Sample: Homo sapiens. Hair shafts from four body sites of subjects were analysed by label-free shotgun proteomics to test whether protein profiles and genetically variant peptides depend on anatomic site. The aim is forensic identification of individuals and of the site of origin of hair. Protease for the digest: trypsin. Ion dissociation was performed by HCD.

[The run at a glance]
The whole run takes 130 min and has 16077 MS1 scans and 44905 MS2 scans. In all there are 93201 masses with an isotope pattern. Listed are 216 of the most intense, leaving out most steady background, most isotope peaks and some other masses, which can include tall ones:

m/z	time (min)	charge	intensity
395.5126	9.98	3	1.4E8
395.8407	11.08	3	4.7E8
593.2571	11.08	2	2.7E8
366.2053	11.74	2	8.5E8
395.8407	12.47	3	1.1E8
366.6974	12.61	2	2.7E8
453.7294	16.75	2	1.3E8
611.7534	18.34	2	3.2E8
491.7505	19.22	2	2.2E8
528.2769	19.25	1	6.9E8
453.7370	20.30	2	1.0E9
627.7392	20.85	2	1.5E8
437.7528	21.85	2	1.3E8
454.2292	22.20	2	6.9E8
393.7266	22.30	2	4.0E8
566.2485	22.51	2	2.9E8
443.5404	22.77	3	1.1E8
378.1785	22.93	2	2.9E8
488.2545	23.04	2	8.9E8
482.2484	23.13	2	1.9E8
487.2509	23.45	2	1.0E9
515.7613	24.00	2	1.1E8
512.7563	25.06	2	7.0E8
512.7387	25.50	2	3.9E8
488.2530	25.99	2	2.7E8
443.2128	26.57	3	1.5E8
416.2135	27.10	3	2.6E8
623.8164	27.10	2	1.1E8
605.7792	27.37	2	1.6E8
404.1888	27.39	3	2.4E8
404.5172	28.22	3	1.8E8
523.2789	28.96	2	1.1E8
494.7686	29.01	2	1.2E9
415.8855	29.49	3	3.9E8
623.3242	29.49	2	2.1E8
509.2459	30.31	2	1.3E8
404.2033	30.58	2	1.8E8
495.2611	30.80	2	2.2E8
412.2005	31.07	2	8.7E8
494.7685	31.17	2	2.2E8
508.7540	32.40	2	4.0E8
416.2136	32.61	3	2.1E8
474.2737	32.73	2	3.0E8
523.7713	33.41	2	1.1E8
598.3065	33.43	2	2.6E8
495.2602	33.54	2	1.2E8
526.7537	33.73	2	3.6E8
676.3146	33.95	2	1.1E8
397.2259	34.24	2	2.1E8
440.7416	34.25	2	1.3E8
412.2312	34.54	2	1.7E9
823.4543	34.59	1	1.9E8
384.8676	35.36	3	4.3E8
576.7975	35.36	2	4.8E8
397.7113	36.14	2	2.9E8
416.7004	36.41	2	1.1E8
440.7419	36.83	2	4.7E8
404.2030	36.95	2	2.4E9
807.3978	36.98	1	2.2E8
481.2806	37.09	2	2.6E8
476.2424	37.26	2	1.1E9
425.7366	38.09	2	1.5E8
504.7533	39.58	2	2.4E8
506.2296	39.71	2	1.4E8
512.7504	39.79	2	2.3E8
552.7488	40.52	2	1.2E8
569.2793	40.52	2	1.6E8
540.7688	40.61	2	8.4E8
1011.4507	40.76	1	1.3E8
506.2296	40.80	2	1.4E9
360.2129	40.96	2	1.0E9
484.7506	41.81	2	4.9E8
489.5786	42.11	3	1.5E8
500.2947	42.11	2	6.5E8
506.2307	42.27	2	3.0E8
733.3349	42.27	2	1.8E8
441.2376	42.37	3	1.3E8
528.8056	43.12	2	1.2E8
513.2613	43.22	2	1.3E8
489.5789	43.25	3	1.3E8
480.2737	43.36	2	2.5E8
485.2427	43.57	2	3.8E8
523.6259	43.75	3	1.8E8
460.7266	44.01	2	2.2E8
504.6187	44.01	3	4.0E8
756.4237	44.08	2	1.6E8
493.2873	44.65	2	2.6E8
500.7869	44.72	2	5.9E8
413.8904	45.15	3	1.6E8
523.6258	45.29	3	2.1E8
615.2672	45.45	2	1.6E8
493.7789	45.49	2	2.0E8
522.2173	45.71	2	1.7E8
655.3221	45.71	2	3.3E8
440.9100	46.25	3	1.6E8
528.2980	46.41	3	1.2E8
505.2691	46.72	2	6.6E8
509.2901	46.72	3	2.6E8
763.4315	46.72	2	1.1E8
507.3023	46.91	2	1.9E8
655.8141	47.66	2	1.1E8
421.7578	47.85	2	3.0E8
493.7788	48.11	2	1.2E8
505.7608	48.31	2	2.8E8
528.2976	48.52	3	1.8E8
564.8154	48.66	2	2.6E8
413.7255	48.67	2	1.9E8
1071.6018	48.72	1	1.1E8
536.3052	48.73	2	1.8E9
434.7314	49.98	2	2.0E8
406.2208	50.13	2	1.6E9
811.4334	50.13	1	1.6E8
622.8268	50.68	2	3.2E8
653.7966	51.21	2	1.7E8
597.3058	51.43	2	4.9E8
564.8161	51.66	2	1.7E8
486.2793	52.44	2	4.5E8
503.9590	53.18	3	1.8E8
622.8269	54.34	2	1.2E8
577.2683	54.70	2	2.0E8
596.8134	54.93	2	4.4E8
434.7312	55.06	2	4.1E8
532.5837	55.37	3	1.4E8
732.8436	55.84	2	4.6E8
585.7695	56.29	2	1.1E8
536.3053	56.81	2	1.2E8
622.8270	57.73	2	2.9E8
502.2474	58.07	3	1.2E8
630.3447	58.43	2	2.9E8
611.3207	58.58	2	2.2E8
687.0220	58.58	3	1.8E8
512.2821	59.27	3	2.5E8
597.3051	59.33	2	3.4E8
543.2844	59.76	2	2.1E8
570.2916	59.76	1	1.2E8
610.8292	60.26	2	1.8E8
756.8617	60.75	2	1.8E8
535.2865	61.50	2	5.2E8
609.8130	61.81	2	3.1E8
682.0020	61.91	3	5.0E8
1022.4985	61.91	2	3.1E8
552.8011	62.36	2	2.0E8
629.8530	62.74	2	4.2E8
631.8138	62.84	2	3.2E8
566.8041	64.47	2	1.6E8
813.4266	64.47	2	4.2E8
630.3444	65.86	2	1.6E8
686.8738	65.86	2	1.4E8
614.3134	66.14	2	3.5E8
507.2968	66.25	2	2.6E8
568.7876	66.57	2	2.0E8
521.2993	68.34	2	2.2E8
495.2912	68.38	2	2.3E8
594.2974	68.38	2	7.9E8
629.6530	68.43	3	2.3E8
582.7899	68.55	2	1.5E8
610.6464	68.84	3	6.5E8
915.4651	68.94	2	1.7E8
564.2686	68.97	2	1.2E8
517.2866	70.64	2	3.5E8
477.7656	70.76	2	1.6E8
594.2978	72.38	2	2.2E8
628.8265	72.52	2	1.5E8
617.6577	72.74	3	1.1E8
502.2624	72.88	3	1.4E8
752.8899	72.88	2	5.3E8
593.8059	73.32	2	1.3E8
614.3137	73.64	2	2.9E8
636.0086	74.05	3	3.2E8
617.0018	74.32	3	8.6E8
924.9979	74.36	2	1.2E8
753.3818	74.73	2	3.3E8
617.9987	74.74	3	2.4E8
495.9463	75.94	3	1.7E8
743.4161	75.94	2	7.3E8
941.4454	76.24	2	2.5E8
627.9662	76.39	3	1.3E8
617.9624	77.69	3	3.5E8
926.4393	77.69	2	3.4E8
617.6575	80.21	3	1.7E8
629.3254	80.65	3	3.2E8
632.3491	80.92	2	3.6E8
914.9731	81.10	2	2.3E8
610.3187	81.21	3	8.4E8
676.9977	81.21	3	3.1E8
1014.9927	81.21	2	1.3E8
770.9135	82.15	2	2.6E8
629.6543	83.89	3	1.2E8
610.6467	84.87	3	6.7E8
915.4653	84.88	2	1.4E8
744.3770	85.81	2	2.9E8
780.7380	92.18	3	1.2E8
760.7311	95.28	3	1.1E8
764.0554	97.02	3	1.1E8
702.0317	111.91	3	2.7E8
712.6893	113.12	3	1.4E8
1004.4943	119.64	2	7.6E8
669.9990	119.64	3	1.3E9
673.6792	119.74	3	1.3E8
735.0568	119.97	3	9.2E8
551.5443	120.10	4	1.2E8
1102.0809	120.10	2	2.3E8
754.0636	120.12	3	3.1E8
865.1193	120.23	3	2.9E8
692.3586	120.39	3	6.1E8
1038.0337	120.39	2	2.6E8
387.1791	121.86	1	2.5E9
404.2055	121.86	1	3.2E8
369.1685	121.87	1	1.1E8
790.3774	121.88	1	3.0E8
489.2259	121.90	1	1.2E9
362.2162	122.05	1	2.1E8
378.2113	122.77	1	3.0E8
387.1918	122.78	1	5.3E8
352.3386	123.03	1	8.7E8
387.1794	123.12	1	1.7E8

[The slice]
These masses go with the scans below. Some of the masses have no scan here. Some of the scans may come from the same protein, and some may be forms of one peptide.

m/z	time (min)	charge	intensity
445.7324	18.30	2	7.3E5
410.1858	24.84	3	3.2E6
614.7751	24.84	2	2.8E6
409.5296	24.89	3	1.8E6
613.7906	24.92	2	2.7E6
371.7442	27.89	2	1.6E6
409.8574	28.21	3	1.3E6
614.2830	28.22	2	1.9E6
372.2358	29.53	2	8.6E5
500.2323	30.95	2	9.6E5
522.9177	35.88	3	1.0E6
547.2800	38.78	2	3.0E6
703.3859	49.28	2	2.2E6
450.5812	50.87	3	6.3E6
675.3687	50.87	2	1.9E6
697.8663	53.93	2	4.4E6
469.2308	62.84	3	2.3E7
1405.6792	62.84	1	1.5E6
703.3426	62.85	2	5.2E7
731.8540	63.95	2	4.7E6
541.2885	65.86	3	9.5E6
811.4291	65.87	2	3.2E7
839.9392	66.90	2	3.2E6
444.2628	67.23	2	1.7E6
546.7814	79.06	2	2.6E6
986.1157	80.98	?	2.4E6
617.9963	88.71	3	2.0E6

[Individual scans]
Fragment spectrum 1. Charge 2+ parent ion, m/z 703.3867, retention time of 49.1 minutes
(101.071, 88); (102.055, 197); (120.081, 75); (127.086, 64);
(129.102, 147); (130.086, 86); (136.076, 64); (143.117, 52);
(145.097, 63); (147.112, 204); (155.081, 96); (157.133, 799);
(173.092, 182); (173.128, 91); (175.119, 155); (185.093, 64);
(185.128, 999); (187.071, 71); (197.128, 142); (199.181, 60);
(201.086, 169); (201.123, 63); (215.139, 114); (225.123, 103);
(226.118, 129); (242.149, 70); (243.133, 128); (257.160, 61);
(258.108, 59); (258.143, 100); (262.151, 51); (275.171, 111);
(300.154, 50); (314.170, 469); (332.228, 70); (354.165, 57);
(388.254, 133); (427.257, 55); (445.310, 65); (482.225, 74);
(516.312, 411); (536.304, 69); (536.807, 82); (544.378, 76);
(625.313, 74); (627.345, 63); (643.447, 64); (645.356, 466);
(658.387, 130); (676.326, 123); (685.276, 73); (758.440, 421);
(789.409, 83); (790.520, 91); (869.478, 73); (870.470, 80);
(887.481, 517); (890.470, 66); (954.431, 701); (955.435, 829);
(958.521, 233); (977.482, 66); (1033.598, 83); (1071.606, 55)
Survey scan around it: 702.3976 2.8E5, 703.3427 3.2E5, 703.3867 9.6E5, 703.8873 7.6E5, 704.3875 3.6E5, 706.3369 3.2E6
Suggested sequence: TAAENEFVVLK[Carbamidomethyl]K
Estimated probability: 40%
Close rivals: none
Source protein: Keratin, type II cytoskeletal 7 (KRT7, P08729) (or a close relative), if the peptide is right
Interpreted peaks: [(147.112, "y1"), (102.055, "imm. E"), (173.092, "b2"), (129.102, "y1-H2O"), (226.118, "b3-H2O"), (155.081, "b2-H2O"), (790.520, "y6"), (130.086, "y1-NH3"), (1033.598, "y8"), (544.378, "y4"), (120.081, "imm. F"), (332.228, "y2"), (445.310, "y3"), (643.447, "y5"), (145.097, "a2")]

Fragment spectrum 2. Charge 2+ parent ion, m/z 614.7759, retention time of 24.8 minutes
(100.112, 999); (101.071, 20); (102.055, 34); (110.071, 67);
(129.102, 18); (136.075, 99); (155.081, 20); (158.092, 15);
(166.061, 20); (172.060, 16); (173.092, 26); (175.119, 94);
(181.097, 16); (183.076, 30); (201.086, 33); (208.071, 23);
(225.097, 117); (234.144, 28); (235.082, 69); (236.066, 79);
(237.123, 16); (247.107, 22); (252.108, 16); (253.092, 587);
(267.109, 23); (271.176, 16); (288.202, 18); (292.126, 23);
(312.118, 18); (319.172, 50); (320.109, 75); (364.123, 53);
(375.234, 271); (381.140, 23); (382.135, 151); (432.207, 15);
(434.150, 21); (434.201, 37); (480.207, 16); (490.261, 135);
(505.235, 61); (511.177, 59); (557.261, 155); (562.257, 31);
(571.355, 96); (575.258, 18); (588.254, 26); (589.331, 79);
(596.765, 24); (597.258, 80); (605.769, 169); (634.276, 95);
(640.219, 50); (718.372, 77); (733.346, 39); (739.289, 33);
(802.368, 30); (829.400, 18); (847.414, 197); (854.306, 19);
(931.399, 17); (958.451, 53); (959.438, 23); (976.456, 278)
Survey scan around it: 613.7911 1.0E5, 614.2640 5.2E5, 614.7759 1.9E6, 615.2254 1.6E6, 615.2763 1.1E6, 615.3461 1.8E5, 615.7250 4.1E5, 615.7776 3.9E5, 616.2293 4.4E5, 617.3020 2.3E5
Suggested sequence: N[Deamidated]HEEEVN[Deamidated]SLR
Estimated probability: 99%
Close rivals: none
Source protein: Keratin, type I cuticular Ha5 (KRT35, Q92764) (or a close relative)
Interpreted peaks: [(253.092, "b2"), (976.456, "y8"), (375.234, "y3"), (847.414, "y7"), (605.769, "parent-H2O(2+)"), (557.261, "y9(2+)"), (382.135, "b3"), (490.261, "y4"), (225.097, "a2"), (175.119, "y1"), (236.066, "b2-NH3"), (589.331, "y5"), (718.372, "y6"), (235.082, "b2-H2O"), (110.071, "imm. H"), (511.177, "b4"), (958.451, "y8-H2O"), (364.123, "b3-H2O"), (640.219, "b5"), (102.055, "imm. E"), (739.289, "b6"), (267.109, "HE internal"), (959.438, "y8-NH3"), (288.202, "y2"), (829.400, "y7-H2O"), (271.176, "y2-NH3"), (158.092, "y1-NH3")]

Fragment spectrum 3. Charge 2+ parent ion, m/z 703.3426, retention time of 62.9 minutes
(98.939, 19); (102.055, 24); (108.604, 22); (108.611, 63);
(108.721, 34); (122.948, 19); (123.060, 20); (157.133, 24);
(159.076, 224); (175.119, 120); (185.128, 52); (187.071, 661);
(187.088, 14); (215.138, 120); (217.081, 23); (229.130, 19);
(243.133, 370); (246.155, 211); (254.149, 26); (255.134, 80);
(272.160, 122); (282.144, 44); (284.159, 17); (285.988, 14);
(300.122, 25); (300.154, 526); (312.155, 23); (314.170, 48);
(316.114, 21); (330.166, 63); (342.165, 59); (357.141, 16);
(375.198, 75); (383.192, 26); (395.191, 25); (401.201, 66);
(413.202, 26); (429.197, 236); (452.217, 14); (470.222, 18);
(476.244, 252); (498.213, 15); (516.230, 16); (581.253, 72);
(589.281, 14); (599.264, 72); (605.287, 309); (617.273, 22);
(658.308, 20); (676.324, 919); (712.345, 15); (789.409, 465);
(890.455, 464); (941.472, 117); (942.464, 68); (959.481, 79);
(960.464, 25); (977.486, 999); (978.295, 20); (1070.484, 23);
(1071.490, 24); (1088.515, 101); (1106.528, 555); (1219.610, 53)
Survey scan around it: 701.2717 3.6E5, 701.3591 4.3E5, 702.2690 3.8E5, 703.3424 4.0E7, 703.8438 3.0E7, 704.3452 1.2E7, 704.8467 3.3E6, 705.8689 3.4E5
Suggested sequence: DALESTLAETEAR
Estimated probability: 99%
Close rivals: none
Source protein: Keratin, type I cuticular Ha5 (KRT35, Q92764) (or a close relative)
Interpreted peaks: [(977.486, "y9"), (676.324, "y6"), (187.071, "b2"), (1106.528, "y10"), (300.154, "b3"), (789.409, "y7"), (890.455, "y8"), (243.133, "LE internal"), (605.287, "y5"), (476.244, "y4"), (429.197, "b4"), (159.076, "a2"), (246.155, "y2"), (272.160, "a3"), (175.119, "y1"), (215.138, "TL internal"), (1088.515, "y10-H2O"), (959.481, "y9-H2O"), (375.198, "y3"), (599.264, "b6-H2O"), (401.201, "a4"), (330.166, "LES internal"), (1219.610, "y11"), (185.128, "AL internal"), (314.170, "ALE internal"), (282.144, "b3-H2O"), (960.464, "y9-NH3"), (157.133, "AL-CO internal"), (102.055, "imm. E"), (312.155, "LES-H2O internal"), (217.081, "ES internal"), (617.273, "b6"), (658.308, "y6-H2O"), (229.130, "y2-NH3"), (516.230, "b5"), (712.345, "b7-H2O"), (498.213, "b5-H2O"), (589.281, "a6")]

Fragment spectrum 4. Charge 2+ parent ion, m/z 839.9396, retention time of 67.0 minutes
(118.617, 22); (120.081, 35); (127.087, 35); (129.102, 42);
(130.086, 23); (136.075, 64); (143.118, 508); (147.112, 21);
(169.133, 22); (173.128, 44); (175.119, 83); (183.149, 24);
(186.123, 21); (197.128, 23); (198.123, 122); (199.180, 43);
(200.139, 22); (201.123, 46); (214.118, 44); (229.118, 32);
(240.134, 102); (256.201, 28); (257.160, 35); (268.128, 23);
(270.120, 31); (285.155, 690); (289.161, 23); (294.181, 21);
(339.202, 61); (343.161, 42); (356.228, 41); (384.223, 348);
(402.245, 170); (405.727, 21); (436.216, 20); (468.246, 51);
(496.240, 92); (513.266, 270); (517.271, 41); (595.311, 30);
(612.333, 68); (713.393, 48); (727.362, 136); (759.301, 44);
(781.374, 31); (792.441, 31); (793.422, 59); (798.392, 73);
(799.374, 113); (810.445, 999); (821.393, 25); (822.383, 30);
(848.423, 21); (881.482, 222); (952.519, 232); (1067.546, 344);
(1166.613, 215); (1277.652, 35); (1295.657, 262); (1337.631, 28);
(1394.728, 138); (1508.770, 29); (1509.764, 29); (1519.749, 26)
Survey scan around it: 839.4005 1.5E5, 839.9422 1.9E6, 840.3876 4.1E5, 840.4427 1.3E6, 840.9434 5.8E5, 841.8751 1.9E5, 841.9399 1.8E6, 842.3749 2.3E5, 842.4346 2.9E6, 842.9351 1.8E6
Suggested sequence: [Carbamidomethyl]-LNVEVDAAPPVDLNR
Estimated probability: 80%
Close rivals: none
Source protein: Keratin, type I cuticular Ha5 (KRT35, Q92764) (or a close relative), if the peptide is right
Interpreted peaks: [(810.445, "y7"), (285.155, "b2"), (143.118, "a1"), (384.223, "b3"), (1067.546, "y10"), (513.266, "b4"), (1295.657, "y12"), (952.519, "y9"), (881.482, "y8"), (1166.613, "y11"), (402.245, "y3"), (1394.728, "y13"), (727.362, "b6"), (240.134, "AAP internal"), (496.240, "b4-NH3"), (175.119, "y1"), (798.392, "b7"), (612.333, "b5"), (793.422, "y7-NH3"), (468.246, "y9-NH3(2+)"), (713.393, "y6"), (201.123, "VE-CO internal"), (214.118, "NV internal"), (343.161, "NVE internal"), (517.271, "y4"), (356.228, "a3"), (257.160, "a2"), (229.118, "VE internal"), (781.374, "b7-NH3"), (792.441, "y7-H2O"), (595.311, "b5-NH3"), (1509.764, "y14+i"), (1508.770, "y14"), (197.128, "PV internal"), (268.128, "b2-NH3"), (289.161, "y2"), (169.133, "PV-CO internal"), (186.123, "NV-CO internal"), (405.727, "y7(2+)"), (294.181, "PPV internal")]

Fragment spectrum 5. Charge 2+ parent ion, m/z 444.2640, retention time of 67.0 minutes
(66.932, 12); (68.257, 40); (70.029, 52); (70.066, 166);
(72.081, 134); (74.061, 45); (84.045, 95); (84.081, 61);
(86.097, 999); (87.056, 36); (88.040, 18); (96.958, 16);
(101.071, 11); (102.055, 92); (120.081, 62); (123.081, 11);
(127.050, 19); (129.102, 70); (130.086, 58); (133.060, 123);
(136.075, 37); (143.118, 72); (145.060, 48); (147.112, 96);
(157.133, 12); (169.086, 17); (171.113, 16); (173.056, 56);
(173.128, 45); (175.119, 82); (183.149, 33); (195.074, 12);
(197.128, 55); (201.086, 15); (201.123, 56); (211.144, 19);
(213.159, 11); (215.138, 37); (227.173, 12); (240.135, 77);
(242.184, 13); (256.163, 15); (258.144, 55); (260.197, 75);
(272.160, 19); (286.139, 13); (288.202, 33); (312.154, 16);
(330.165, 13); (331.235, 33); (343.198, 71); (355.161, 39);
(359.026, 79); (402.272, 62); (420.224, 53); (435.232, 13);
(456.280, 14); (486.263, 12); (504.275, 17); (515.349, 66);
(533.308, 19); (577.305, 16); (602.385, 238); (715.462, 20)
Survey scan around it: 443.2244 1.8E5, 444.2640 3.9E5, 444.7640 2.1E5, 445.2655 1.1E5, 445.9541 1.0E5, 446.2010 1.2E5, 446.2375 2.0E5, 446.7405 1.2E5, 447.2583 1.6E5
Suggested sequence: N[Deamidated]GLSLAALK
Estimated probability: 98%
Close rivals: none
Source protein: Histone H1.5 (H1-5, P16401)
Interpreted peaks: [(86.097, "imm. L/I"), (602.385, "y6"), (147.112, "y1"), (260.197, "y2"), (143.118, "GL-CO internal"), (343.198, "SLAA internal"), (129.102, "y1-H2O"), (515.349, "y5"), (402.272, "y4"), (84.081, "imm. K-NH3"), (130.086, "y1-NH3"), (201.123, "LS internal"), (173.056, "b2"), (258.144, "a3"), (145.060, "a2"), (173.128, "LS-CO internal"), (355.161, "b4-H2O"), (331.235, "y3"), (715.462, "y7"), (272.160, "SLA internal"), (88.040, "a1"), (171.113, "GL internal"), (256.163, "LAA internal"), (286.139, "b3"), (242.184, "y2-H2O"), (486.263, "b5")]

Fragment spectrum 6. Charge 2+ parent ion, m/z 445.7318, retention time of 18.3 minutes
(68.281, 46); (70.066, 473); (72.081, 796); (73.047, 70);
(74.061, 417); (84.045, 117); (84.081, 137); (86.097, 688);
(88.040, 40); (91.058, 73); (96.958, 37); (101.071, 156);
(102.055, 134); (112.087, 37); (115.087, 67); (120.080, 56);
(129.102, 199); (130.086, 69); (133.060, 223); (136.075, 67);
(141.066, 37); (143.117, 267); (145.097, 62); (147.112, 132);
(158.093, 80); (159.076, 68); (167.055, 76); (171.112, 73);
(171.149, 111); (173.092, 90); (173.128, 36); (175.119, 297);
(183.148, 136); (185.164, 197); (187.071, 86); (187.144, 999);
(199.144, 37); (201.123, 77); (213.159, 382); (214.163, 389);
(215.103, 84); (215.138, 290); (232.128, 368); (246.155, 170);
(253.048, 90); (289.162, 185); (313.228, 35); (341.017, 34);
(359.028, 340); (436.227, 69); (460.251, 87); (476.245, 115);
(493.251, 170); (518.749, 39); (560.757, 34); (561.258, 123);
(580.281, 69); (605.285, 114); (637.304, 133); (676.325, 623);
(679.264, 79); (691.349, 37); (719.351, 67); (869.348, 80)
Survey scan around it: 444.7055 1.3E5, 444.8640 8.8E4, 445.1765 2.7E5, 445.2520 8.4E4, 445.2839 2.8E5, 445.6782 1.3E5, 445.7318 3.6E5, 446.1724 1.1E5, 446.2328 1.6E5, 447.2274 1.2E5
Compared with scan 3, the neutral mass is about 515.22 Da lighter. Shared peaks include that scan's y1, y2, y4, y5 and y6.
Suggested sequence: TLAETEAR
Estimated probability: 98%
Close rivals: none
Source protein: Keratin, type I cuticular Ha5 (KRT35, Q92764) (or a close relative)
Interpreted peaks: [(187.144, "a2"), (86.097, "imm. L/I"), (676.325, "y6"), (74.061, "a1"), (175.119, "y1"), (215.138, "b2"), (246.155, "y2"), (102.055, "imm. E"), (84.045, "imm. E-H2O"), (476.245, "y4"), (605.285, "y5"), (158.093, "y1-NH3"), (112.087, "imm. R-NH3")]

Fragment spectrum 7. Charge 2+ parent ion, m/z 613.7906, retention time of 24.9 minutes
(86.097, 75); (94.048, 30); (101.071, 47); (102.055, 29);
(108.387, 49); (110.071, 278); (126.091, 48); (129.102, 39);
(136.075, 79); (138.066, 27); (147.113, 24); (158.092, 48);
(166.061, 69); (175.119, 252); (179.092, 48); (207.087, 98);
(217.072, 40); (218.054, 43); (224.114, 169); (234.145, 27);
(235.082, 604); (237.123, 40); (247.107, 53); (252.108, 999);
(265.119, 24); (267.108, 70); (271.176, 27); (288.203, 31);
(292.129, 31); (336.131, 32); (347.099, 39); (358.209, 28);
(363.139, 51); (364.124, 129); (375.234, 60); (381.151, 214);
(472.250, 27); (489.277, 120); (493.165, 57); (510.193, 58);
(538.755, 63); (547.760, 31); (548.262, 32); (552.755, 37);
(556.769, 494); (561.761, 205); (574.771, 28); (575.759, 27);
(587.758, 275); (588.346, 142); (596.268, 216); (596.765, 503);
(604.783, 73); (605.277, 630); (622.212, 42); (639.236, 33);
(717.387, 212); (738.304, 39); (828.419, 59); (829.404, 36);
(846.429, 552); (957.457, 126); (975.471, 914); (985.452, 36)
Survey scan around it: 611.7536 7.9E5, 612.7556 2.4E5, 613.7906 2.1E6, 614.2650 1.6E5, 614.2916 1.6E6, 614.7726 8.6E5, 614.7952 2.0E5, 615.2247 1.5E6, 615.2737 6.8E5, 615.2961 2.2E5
Against scan 2, this peptide measures about 1.97 Da lighter. Shared peaks include scan 2's y1, y2 and y3.
Suggested sequence: NHEEEVNSLR
Estimated probability: 99%
Close rivals: none
Source protein: Keratin, type I cuticular Ha5 (KRT35, Q92764) (or a close relative)
Interpreted peaks: [(252.108, "b2"), (975.471, "y8"), (605.277, "parent-NH3(2+)"), (235.082, "b2-NH3"), (846.429, "y7"), (556.769, "y9(2+)"), (110.071, "imm. H"), (175.119, "y1"), (381.151, "b3"), (717.387, "y6"), (224.114, "a2"), (588.346, "y5"), (364.124, "b3-NH3"), (957.457, "y8-H2O"), (489.277, "y4"), (86.097, "imm. L/I"), (604.783, "parent-H2O(2+)"), (267.108, "HE internal"), (375.234, "y3"), (828.419, "y7-H2O"), (510.193, "b4"), (493.165, "b4-NH3"), (363.139, "b3-H2O"), (158.092, "y1-NH3"), (622.212, "b5-NH3"), (738.304, "b6"), (829.404, "y7-NH3"), (639.236, "b5"), (548.262, "y9-H2O(2+)+i"), (547.760, "y9-H2O(2+)"), (288.203, "y2"), (102.055, "imm. E"), (358.209, "y3-NH3"), (472.250, "y4-NH3"), (271.176, "y2-NH3")]

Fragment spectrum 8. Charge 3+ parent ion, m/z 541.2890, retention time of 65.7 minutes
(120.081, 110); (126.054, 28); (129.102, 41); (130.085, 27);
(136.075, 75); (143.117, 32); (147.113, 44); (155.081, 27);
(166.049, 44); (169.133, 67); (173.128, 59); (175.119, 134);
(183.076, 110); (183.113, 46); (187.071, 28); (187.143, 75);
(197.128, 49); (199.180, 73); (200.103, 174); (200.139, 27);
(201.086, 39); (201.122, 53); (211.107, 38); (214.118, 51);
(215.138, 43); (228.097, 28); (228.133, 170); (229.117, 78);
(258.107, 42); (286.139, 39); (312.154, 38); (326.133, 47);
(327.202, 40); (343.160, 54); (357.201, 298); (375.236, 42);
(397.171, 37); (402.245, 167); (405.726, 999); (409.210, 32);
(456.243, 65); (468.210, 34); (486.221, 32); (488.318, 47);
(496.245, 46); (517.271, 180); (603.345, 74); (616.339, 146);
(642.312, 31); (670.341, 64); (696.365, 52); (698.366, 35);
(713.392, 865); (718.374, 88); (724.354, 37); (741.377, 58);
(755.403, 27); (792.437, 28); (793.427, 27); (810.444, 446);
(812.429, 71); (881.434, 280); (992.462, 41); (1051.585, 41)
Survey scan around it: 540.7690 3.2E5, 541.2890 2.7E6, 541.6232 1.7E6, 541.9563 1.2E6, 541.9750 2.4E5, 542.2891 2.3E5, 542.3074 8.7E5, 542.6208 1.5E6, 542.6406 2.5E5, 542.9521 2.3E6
Suggested sequence: LNVEVDAAPPVDLNR
Estimated probability: 99%
Close rivals: none
Source protein: Keratin, type I cuticular Ha5 (KRT35, Q92764) (or a close relative)
Interpreted peaks: [(405.726, "y7(2+)"), (713.392, "y6"), (810.444, "y7"), (357.201, "y6(2+)"), (517.271, "y4"), (228.133, "b2"), (402.245, "y3"), (616.339, "y5"), (175.119, "y1"), (229.117, "VE internal"), (169.133, "PV-CO internal"), (456.243, "b4"), (670.341, "b6"), (741.377, "b7"), (343.160, "NVE internal"), (201.122, "VE-CO internal"), (696.365, "y6-NH3"), (214.118, "NV internal"), (197.128, "PV internal"), (258.107, "DAA internal"), (327.202, "b3"), (286.139, "VDA internal"), (211.107, "b2-NH3"), (312.154, "PVD internal"), (724.354, "b7-NH3"), (409.210, "PPVD internal"), (187.071, "DA internal"), (792.437, "y7-H2O"), (200.139, "a2")]

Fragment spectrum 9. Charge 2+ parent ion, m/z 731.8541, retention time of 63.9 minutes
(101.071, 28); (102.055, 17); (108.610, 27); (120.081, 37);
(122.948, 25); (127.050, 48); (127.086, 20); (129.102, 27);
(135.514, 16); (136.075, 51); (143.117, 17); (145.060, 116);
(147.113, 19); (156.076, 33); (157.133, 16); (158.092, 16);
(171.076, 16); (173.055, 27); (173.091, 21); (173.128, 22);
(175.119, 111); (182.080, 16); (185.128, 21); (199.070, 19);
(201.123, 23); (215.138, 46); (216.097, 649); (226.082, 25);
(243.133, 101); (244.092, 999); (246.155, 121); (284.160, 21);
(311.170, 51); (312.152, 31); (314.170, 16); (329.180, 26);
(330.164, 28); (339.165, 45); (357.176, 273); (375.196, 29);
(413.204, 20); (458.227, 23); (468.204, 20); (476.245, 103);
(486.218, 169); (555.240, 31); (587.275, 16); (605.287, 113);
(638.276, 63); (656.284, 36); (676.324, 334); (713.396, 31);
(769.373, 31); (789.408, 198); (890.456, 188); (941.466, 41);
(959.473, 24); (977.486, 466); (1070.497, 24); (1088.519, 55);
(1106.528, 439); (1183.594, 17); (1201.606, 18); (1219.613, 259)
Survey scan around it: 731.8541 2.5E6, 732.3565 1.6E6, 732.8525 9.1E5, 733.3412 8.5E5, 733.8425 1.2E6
Suggested sequence: D[Carbamidomethyl]ALESTLAETEAR
Estimated probability: 50%
Close rivals: [Carbamidomethyl]-DALESTLAETEAR [40%]
These differ only in where the modification sits.
Source protein: Keratin, type I cuticular Ha5 (KRT35, Q92764) (or a close relative)
Interpreted peaks, taking the likeliest candidate: [(244.092, "b2"), (216.097, "a2"), (977.486, "y9"), (1106.528, "y10"), (676.324, "y6"), (357.176, "b3"), (1219.613, "y11"), (789.408, "y7"), (890.456, "y8"), (486.218, "b4"), (246.155, "y2"), (145.060, "a1"), (605.287, "y5"), (175.119, "y1"), (476.245, "y4"), (243.133, "LE internal"), (215.138, "TL internal"), (339.165, "b3-H2O"), (656.284, "b6-H2O"), (769.373, "b7-H2O"), (312.152, "LES-H2O internal"), (555.240, "b5-H2O"), (375.196, "y3"), (330.164, "LES internal"), (329.180, "a3"), (226.082, "b2-H2O"), (1070.497, "b10-H2O"), (959.473, "y9-H2O"), (185.128, "AL internal"), (468.204, "b4-H2O"), (1201.606, "y11-H2O"), (102.055, "imm. E"), (158.092, "y1-NH3"), (587.275, "y5-H2O"), (314.170, "ALE internal"), (157.133, "AL-CO internal")]

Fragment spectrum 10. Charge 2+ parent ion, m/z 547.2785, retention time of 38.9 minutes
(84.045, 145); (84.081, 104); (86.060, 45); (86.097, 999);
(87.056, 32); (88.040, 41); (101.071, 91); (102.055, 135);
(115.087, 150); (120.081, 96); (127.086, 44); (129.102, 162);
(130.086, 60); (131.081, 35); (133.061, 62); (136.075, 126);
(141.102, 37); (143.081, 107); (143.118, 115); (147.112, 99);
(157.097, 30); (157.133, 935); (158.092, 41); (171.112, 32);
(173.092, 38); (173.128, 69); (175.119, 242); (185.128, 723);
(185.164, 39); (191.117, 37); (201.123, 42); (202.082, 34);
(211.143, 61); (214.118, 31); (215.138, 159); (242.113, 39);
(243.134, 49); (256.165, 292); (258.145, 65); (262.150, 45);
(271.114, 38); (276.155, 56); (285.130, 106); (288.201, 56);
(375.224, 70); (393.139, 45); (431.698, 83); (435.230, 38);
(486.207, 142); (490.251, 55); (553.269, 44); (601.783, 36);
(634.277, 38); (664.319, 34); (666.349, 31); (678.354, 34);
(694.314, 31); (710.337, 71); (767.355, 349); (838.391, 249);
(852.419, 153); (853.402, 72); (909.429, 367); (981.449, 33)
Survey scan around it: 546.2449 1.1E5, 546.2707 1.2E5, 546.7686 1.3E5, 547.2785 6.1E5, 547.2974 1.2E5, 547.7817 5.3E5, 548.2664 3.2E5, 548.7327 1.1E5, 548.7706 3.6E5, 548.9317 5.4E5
Suggested sequence: ALAAGGYDVEK
Estimated probability: 99%
Close rivals: none
Source protein: Histone H1.5 (H1-5, P16401)
Interpreted peaks: [(86.097, "imm. L/I"), (157.133, "a2"), (185.128, "b2"), (909.429, "y9"), (767.355, "y7"), (256.165, "b3"), (838.391, "y8"), (129.102, "y1-H2O"), (115.087, "AA-CO internal"), (84.045, "imm. E-H2O"), (102.055, "imm. E"), (136.075, "imm. Y"), (143.081, "AA internal"), (84.081, "imm. K-NH3"), (147.112, "y1"), (710.337, "y6"), (375.224, "y3"), (258.145, "y2-H2O"), (130.086, "y1-NH3"), (276.155, "y2"), (490.251, "y4"), (393.139, "GGYD internal"), (88.040, "imm. D")]

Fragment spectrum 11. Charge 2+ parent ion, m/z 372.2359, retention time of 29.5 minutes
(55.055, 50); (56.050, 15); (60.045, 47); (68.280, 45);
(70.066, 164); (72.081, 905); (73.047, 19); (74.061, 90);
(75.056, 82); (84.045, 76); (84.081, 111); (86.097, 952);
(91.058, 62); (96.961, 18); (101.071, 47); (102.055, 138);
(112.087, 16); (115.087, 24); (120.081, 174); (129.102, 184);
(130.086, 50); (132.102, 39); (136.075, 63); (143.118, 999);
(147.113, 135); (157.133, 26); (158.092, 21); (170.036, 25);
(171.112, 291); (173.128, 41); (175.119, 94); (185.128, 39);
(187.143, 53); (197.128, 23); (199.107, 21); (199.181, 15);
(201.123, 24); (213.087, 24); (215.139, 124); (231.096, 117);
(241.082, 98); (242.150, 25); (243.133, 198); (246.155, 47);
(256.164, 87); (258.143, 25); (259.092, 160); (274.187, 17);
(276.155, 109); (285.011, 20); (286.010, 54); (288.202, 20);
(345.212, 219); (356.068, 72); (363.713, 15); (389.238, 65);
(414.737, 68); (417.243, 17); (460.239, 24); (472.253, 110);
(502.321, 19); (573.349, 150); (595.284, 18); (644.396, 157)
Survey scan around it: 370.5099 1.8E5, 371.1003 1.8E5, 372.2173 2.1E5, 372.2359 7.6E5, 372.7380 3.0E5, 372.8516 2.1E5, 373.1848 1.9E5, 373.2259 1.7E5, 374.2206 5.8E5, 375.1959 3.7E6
Suggested sequence: VAALIQ[Deamidated]K
Estimated probability: 90%
Close rivals: none
Source protein: Bleomycin hydrolase (BLMH, Q13867) (or a close relative)
Interpreted peaks: [(143.118, "a2"), (86.097, "imm. L/I"), (72.081, "imm. V"), (171.112, "b2"), (243.133, "IQ[Deamidated] internal"), (129.102, "y1-H2O"), (644.396, "y6"), (147.113, "y1"), (215.139, "IQ[Deamidated]-CO internal"), (84.081, "imm. K-NH3"), (276.155, "y2"), (256.164, "AAL internal"), (389.238, "y3"), (130.086, "y1-NH3"), (185.128, "AL internal"), (157.133, "AL-CO internal"), (242.150, "b3"), (258.143, "y2-H2O"), (502.321, "y4")]

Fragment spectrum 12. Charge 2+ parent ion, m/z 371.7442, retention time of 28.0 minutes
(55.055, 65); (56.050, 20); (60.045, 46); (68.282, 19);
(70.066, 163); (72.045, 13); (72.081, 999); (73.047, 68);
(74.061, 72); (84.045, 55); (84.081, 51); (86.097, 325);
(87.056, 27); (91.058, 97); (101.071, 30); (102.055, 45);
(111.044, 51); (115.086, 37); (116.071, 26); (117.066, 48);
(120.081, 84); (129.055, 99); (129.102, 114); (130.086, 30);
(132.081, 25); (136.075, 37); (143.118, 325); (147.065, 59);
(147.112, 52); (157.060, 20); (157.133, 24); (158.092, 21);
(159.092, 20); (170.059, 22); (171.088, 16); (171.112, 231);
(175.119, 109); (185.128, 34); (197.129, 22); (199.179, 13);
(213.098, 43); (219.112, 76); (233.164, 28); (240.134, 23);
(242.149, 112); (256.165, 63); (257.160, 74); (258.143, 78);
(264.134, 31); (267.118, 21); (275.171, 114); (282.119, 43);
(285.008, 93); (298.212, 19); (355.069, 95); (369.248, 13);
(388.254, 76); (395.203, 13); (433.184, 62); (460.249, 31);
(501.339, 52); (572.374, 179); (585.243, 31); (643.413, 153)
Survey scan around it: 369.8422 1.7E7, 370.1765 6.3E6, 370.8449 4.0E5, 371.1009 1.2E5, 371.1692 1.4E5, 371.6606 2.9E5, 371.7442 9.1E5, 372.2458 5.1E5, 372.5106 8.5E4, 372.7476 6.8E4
Relative to scan 11, the neutral mass is about 0.98 Da lighter. The peaks in common include scan 11's b2, b3 and y1. Moved by the same mass: that scan's y2 to 275.171, y3 to 388.254, y4 to 501.339, y6 to 643.413.
Suggested sequence: VAALIQK
Estimated probability: 98%
Close rivals: none
Source protein: Bleomycin hydrolase (BLMH, Q13867) (or a close relative)
Interpreted peaks: [(72.081, "imm. V"), (143.118, "a2"), (86.097, "imm. L/I"), (171.112, "b2"), (572.374, "y5"), (643.413, "y6"), (275.171, "y2"), (129.102, "y1-H2O"), (242.149, "b3"), (258.143, "y2-NH3"), (388.254, "y3"), (257.160, "y2-H2O"), (256.165, "AAL internal"), (84.045, "imm. Q-NH3"), (501.339, "y4"), (147.112, "y1"), (84.081, "imm. K-NH3"), (185.128, "AL internal"), (130.086, "y1-NH3"), (101.071, "imm. Q"), (157.133, "AL-CO internal"), (298.212, "ALI internal"), (369.248, "AALI internal")]

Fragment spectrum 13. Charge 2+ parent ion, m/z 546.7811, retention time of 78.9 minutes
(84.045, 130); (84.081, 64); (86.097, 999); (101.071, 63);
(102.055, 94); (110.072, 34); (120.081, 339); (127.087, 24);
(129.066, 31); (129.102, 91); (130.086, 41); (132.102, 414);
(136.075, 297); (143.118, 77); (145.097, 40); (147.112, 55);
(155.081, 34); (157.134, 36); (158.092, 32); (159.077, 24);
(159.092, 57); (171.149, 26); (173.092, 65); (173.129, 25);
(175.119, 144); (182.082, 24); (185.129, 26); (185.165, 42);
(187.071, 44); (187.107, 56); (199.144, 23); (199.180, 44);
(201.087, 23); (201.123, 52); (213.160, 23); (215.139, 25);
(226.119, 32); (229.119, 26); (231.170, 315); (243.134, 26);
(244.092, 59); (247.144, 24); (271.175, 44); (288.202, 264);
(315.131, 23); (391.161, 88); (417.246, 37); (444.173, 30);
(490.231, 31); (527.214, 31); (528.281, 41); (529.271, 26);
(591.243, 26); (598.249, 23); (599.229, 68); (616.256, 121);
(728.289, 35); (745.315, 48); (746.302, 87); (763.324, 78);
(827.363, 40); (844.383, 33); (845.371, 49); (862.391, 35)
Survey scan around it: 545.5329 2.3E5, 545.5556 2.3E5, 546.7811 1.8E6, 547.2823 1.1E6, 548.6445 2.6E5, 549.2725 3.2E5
Suggested sequence: TAAENEFVVL
Estimated probability: 99%
Close rivals: none
Source protein: Keratin, type II cytoskeletal 7 (KRT7, P08729) (or a close relative)
Interpreted peaks: [(86.097, "imm. L/I"), (132.102, "y1"), (120.081, "imm. F"), (231.170, "y2"), (84.045, "imm. E-H2O"), (616.256, "b6"), (102.055, "imm. E"), (391.161, "NEF internal"), (746.302, "b7-NH3"), (763.324, "b7"), (599.229, "b6-NH3"), (173.092, "b2"), (244.092, "EN internal"), (845.371, "b8-NH3"), (745.315, "b7-H2O"), (145.097, "a2"), (862.391, "b8"), (155.081, "b2-H2O"), (844.383, "b8-H2O"), (226.119, "b3-H2O"), (490.231, "NEFV internal"), (444.173, "AENE internal"), (171.149, "VV-CO internal"), (247.144, "FV internal"), (315.131, "AEN internal"), (213.160, "y2-H2O"), (199.144, "VV internal"), (598.249, "b6-H2O"), (201.087, "AE internal")]

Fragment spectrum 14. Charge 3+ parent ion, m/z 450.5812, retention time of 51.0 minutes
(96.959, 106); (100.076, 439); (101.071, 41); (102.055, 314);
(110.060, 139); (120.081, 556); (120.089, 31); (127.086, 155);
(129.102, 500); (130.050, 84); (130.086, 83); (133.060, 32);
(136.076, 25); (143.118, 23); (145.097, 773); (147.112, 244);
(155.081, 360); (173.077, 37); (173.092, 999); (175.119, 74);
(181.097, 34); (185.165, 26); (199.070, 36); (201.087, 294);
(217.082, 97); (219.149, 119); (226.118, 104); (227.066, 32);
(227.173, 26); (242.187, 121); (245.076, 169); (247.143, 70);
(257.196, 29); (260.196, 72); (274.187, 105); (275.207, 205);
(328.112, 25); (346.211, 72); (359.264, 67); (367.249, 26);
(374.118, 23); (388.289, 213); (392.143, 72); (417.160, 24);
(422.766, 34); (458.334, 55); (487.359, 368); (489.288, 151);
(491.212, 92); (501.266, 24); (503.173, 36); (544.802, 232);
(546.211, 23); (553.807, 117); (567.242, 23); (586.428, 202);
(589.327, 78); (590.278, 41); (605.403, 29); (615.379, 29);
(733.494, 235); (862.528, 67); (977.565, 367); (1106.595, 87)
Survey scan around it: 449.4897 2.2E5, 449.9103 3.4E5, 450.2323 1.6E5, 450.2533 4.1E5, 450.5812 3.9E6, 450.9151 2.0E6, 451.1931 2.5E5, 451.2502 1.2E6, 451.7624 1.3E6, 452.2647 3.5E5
Suggested sequence: TAAEN[Deamidated]EFVVLKK
Estimated probability: 99%
Close rivals: none
Source protein: Keratin, type II cytoskeletal 7 (KRT7, P08729) (or a close relative)
Interpreted peaks: [(173.092, "b2"), (145.097, "a2"), (120.081, "imm. F"), (129.102, "y1-H2O"), (487.359, "y4"), (977.565, "y8"), (155.081, "b2-H2O"), (102.055, "imm. E"), (201.087, "AE internal"), (147.112, "y1"), (733.494, "y6"), (544.802, "y9-H2O(2+)"), (388.289, "y3"), (275.207, "y2"), (586.428, "y5"), (245.076, "EN[Deamidated] internal"), (489.288, "y8(2+)"), (242.187, "LK internal"), (219.149, "FV-CO internal"), (553.807, "y9(2+)"), (226.118, "b3-H2O"), (217.082, "EN[Deamidated]-CO internal"), (491.212, "N[Deamidated]EFV internal"), (1106.595, "y9"), (130.086, "y1-NH3"), (589.327, "y10(2+)"), (346.211, "FVV internal"), (392.143, "N[Deamidated]EF internal"), (247.143, "FV internal"), (862.528, "y7"), (422.766, "y7-H2O(2+)"), (227.066, "EN[Deamidated]-H2O internal"), (257.196, "y2-H2O"), (367.249, "y6(2+)"), (374.118, "EN[Deamidated]E internal")]

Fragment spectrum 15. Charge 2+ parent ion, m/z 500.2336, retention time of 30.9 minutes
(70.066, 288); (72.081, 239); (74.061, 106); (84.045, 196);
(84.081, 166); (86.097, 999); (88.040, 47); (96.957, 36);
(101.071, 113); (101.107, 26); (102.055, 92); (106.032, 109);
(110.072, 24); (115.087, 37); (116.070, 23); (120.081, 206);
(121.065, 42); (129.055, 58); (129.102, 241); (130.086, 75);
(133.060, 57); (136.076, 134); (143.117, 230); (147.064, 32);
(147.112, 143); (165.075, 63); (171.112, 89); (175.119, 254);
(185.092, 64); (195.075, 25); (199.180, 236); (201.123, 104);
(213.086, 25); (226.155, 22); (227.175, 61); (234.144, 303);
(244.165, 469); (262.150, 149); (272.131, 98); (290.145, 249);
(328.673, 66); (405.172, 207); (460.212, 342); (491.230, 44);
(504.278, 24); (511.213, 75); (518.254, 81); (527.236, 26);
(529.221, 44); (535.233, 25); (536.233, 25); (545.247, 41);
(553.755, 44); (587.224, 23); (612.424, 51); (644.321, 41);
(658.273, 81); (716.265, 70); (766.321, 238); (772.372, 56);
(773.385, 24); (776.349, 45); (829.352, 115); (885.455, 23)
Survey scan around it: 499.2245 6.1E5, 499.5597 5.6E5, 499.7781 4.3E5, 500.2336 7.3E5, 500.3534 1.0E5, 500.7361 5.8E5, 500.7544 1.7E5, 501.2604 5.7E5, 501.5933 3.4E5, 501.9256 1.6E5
Suggested sequence: GLLESEDSK with a sodium ion in place of a proton (+21.982 Da) (unlocalised)
Estimated probability: 90%
Close rivals: none
Source protein: Keratin, type I cuticular Ha5 (KRT35, Q92764) (or a close relative)
Interpreted peaks: [(86.097, "imm. L/I"), (234.144, "y2"), (129.102, "y1-H2O"), (766.321, "b7"), (143.117, "a2"), (84.045, "imm. E-H2O"), (84.081, "imm. K-NH3"), (147.112, "y1"), (829.352, "y7"), (102.055, "imm. E"), (171.112, "b2"), (130.086, "y1-NH3"), (716.265, "y6"), (88.040, "imm. D"), (491.230, "parent-H2O(2+)"), (101.107, "imm. K"), (587.224, "y5")]

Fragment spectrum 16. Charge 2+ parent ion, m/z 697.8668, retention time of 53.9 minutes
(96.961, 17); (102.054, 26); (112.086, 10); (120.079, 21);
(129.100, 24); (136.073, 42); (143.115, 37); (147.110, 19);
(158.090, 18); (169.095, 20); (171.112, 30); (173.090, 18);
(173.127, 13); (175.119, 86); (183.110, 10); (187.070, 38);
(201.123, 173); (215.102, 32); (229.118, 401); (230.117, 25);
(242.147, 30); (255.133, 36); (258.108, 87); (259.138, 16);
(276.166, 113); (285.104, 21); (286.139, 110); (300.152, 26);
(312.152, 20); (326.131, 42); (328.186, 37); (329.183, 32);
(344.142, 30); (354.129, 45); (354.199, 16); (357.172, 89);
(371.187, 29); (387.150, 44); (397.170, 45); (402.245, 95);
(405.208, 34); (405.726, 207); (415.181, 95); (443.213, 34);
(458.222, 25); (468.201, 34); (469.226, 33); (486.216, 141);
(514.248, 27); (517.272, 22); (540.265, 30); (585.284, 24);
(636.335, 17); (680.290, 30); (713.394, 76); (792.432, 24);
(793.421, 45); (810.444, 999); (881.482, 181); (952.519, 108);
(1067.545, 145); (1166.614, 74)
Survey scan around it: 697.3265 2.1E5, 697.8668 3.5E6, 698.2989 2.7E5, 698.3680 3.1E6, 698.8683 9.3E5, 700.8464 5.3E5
Against scan 8, the neutral mass is about 227.13 Da lighter. The peaks in common include scan 8's y1, y3, y4, y6, y7 and y7(2+). Moved by the same mass: scan 8's b4 to 229.118 (b2 here), b6 to 443.213 (b4 here), b7 to 514.248 (b5 here).
Suggested sequence: VEVDAAPPVDLNR
Estimated probability: 99%
Close rivals: none
Source protein: Keratin, type I cuticular Ha5 (KRT35, Q92764) (or a close relative)
Interpreted peaks: [(810.444, "y7"), (229.118, "b2"), (405.726, "y7(2+)"), (881.482, "y8"), (201.123, "a2"), (1067.545, "y10"), (286.139, "VDA internal"), (952.519, "y9"), (402.245, "y3"), (415.181, "EVDA internal"), (258.108, "DAA internal"), (175.119, "y1"), (713.394, "y6"), (1166.614, "y11"), (793.421, "y7-NH3"), (187.070, "DA internal"), (328.186, "b3"), (443.213, "b4"), (215.102, "VD internal"), (344.142, "EVD internal"), (514.248, "b5"), (102.054, "imm. E"), (585.284, "b6"), (792.432, "y7-H2O"), (517.272, "y4"), (312.152, "PVD internal"), (158.090, "y1-NH3"), (636.335, "PPVDLN internal"), (112.086, "imm. R-NH3")]

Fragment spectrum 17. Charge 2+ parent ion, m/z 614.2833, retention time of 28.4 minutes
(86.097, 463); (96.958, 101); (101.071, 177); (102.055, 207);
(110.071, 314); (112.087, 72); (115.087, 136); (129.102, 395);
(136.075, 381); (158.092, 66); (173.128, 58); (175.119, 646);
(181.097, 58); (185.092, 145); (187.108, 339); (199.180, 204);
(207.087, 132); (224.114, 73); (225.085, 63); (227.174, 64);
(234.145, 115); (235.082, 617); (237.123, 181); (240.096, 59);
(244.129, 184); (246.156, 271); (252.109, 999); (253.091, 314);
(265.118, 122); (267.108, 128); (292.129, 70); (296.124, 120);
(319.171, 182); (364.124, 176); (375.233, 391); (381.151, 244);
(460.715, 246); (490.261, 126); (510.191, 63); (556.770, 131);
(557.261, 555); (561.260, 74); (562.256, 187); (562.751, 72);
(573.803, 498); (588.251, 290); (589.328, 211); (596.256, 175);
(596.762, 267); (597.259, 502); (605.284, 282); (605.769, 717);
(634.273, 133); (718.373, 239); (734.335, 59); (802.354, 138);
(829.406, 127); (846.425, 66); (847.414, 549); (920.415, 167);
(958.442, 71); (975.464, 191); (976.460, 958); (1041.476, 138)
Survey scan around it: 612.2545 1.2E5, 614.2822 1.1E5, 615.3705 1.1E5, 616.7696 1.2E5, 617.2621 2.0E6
Compared with scan 2, the neutral mass is about 0.99 Da lighter. Recurring here: that scan's y1, y3, y4, y5, y6, y7, y8 and y9(2+). Moved by the same mass: that scan's b2 to 252.109, b3 to 381.151, b4 to 510.191.
Suggested sequence: NHEEEVN[Deamidated]SLR
Estimated probability: 99%
Close rivals: none
Source protein: Keratin, type I cuticular Ha5 (KRT35, Q92764) (or a close relative)
Interpreted peaks: [(252.109, "b2"), (976.460, "y8"), (605.769, "parent-NH3(2+)"), (175.119, "y1"), (235.082, "b2-NH3"), (557.261, "y9(2+)"), (847.414, "y7"), (86.097, "imm. L/I"), (375.233, "y3"), (110.071, "imm. H"), (381.151, "b3"), (718.373, "y6"), (589.328, "y5"), (102.055, "imm. E"), (364.124, "b3-NH3"), (267.108, "HE internal"), (829.406, "y7-H2O"), (490.261, "y4"), (224.114, "a2"), (112.087, "imm. R-NH3"), (958.442, "y8-H2O"), (158.092, "y1-NH3"), (510.191, "b4")]

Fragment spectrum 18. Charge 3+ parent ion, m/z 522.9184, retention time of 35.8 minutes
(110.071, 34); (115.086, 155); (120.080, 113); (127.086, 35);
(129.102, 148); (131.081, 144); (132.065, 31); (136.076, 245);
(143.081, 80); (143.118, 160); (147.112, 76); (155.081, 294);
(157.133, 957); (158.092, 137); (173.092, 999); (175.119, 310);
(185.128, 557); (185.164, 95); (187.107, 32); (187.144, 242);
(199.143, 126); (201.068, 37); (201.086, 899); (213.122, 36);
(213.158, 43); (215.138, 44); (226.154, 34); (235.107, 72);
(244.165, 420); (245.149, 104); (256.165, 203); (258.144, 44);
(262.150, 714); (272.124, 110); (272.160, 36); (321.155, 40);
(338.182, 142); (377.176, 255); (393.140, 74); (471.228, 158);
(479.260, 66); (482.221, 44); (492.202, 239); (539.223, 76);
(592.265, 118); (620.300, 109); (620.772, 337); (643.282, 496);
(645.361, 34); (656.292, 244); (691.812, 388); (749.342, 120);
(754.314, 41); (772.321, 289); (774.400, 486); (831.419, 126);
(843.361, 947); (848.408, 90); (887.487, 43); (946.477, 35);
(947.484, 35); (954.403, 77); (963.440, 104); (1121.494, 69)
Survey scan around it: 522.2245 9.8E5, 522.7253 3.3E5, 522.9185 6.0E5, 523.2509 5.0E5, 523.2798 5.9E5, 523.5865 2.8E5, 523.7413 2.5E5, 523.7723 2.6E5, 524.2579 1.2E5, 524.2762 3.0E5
Compared with scan 10, the neutral mass is about 473.19 Da heavier. Shared peaks include that scan's b2 and b3. Shifted by that mass: that scan's y1 to 620.300 (y5 here), y2 to 749.342 (y6 here), y3 to 848.408 (y7 here), y4 to 963.440 (y8 here).
Suggested sequence: ALAAGGYDVEKN[Deamidated]N[Deamidated]SR
Estimated probability: 99%
Close rivals: none
Source protein: Histone H1.5 (H1-5, P16401)
Interpreted peaks: [(157.133, "a2"), (262.150, "y2"), (185.128, "b2"), (691.812, "y13(2+)"), (620.772, "y11(2+)"), (175.119, "y1"), (377.176, "y3"), (136.076, "imm. Y"), (656.292, "y12(2+)"), (492.202, "y4"), (256.165, "b3"), (158.092, "y1-NH3"), (749.342, "y6"), (592.265, "y10(2+)"), (620.300, "y5"), (963.440, "y8"), (848.408, "y7"), (393.140, "GGYD internal"), (482.221, "y8(2+)")]

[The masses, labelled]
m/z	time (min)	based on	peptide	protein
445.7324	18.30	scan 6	TLAETEAR	KRT35 (or a close relative)
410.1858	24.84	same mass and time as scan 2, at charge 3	N[Deamidated]HEEEVN[Deamidated]SLR	KRT35 (or a close relative)
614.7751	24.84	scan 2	N[Deamidated]HEEEVN[Deamidated]SLR	KRT35 (or a close relative)
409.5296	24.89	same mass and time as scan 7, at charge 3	NHEEEVNSLR	KRT35 (or a close relative)
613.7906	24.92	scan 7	NHEEEVNSLR	KRT35 (or a close relative)
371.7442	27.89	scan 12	VAALIQK	BLMH (or a close relative)
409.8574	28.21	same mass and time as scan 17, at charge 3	NHEEEVN[Deamidated]SLR	KRT35 (or a close relative)
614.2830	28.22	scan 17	NHEEEVN[Deamidated]SLR	KRT35 (or a close relative)
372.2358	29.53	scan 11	VAALIQ[Deamidated]K	BLMH (or a close relative)
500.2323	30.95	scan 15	GLLESEDSK with a sodium ion in place of a proton (+21.982 Da) (unlocalised)	KRT35 (or a close relative)
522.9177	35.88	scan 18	ALAAGGYDVEKN[Deamidated]N[Deamidated]SR	H1-5
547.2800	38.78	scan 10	ALAAGGYDVEK	H1-5
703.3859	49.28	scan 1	TAAENEFVVLK[Carbamidomethyl]K (only a guess)	KRT7 (or a close relative), if the peptide is right
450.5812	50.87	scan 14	TAAEN[Deamidated]EFVVLKK	KRT7 (or a close relative)
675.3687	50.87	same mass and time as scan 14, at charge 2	TAAEN[Deamidated]EFVVLKK	KRT7 (or a close relative)
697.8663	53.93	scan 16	VEVDAAPPVDLNR	KRT35 (or a close relative)
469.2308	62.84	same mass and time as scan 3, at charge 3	DALESTLAETEAR	KRT35 (or a close relative)
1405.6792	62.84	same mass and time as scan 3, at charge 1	DALESTLAETEAR	KRT35 (or a close relative)
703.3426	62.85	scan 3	DALESTLAETEAR	KRT35 (or a close relative)
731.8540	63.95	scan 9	D[Carbamidomethyl]ALESTLAETEAR (site uncertain)	KRT35 (or a close relative)
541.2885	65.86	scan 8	LNVEVDAAPPVDLNR	KRT35 (or a close relative)
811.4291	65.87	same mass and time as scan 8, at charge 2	LNVEVDAAPPVDLNR	KRT35 (or a close relative)
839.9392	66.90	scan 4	[Carbamidomethyl]-LNVEVDAAPPVDLNR (uncertain)	KRT35 (or a close relative), if the peptide is right
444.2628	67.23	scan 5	N[Deamidated]GLSLAALK	H1-5
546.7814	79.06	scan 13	TAAENEFVVL	KRT7 (or a close relative)
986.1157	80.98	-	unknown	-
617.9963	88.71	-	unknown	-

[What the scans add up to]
- Scans 2, 3, 6, 7, 8, 9, 15, 16 and 17: 6 peptides of Keratin, type I cuticular Ha5 (KRT35, Q92764). These scans cover residues 234-243, 250-264, 335-347 and 399-407 of its 455 residues. 1 of the peptides could also come from a close relative. Scan 4 may belong here too.
- Scans 5, 10 and 18: 3 peptides of Histone H1.5 (H1-5, P16401). These scans cover residues 58-66 and 68-82 of its 226 residues.
- Scans 13 and 14: 2 peptides of Keratin, type II cytoskeletal 7 (KRT7, P08729). These scans cover residues 188-199 of its 469 residues. Each could also come from a close relative. Scan 1 may belong here too.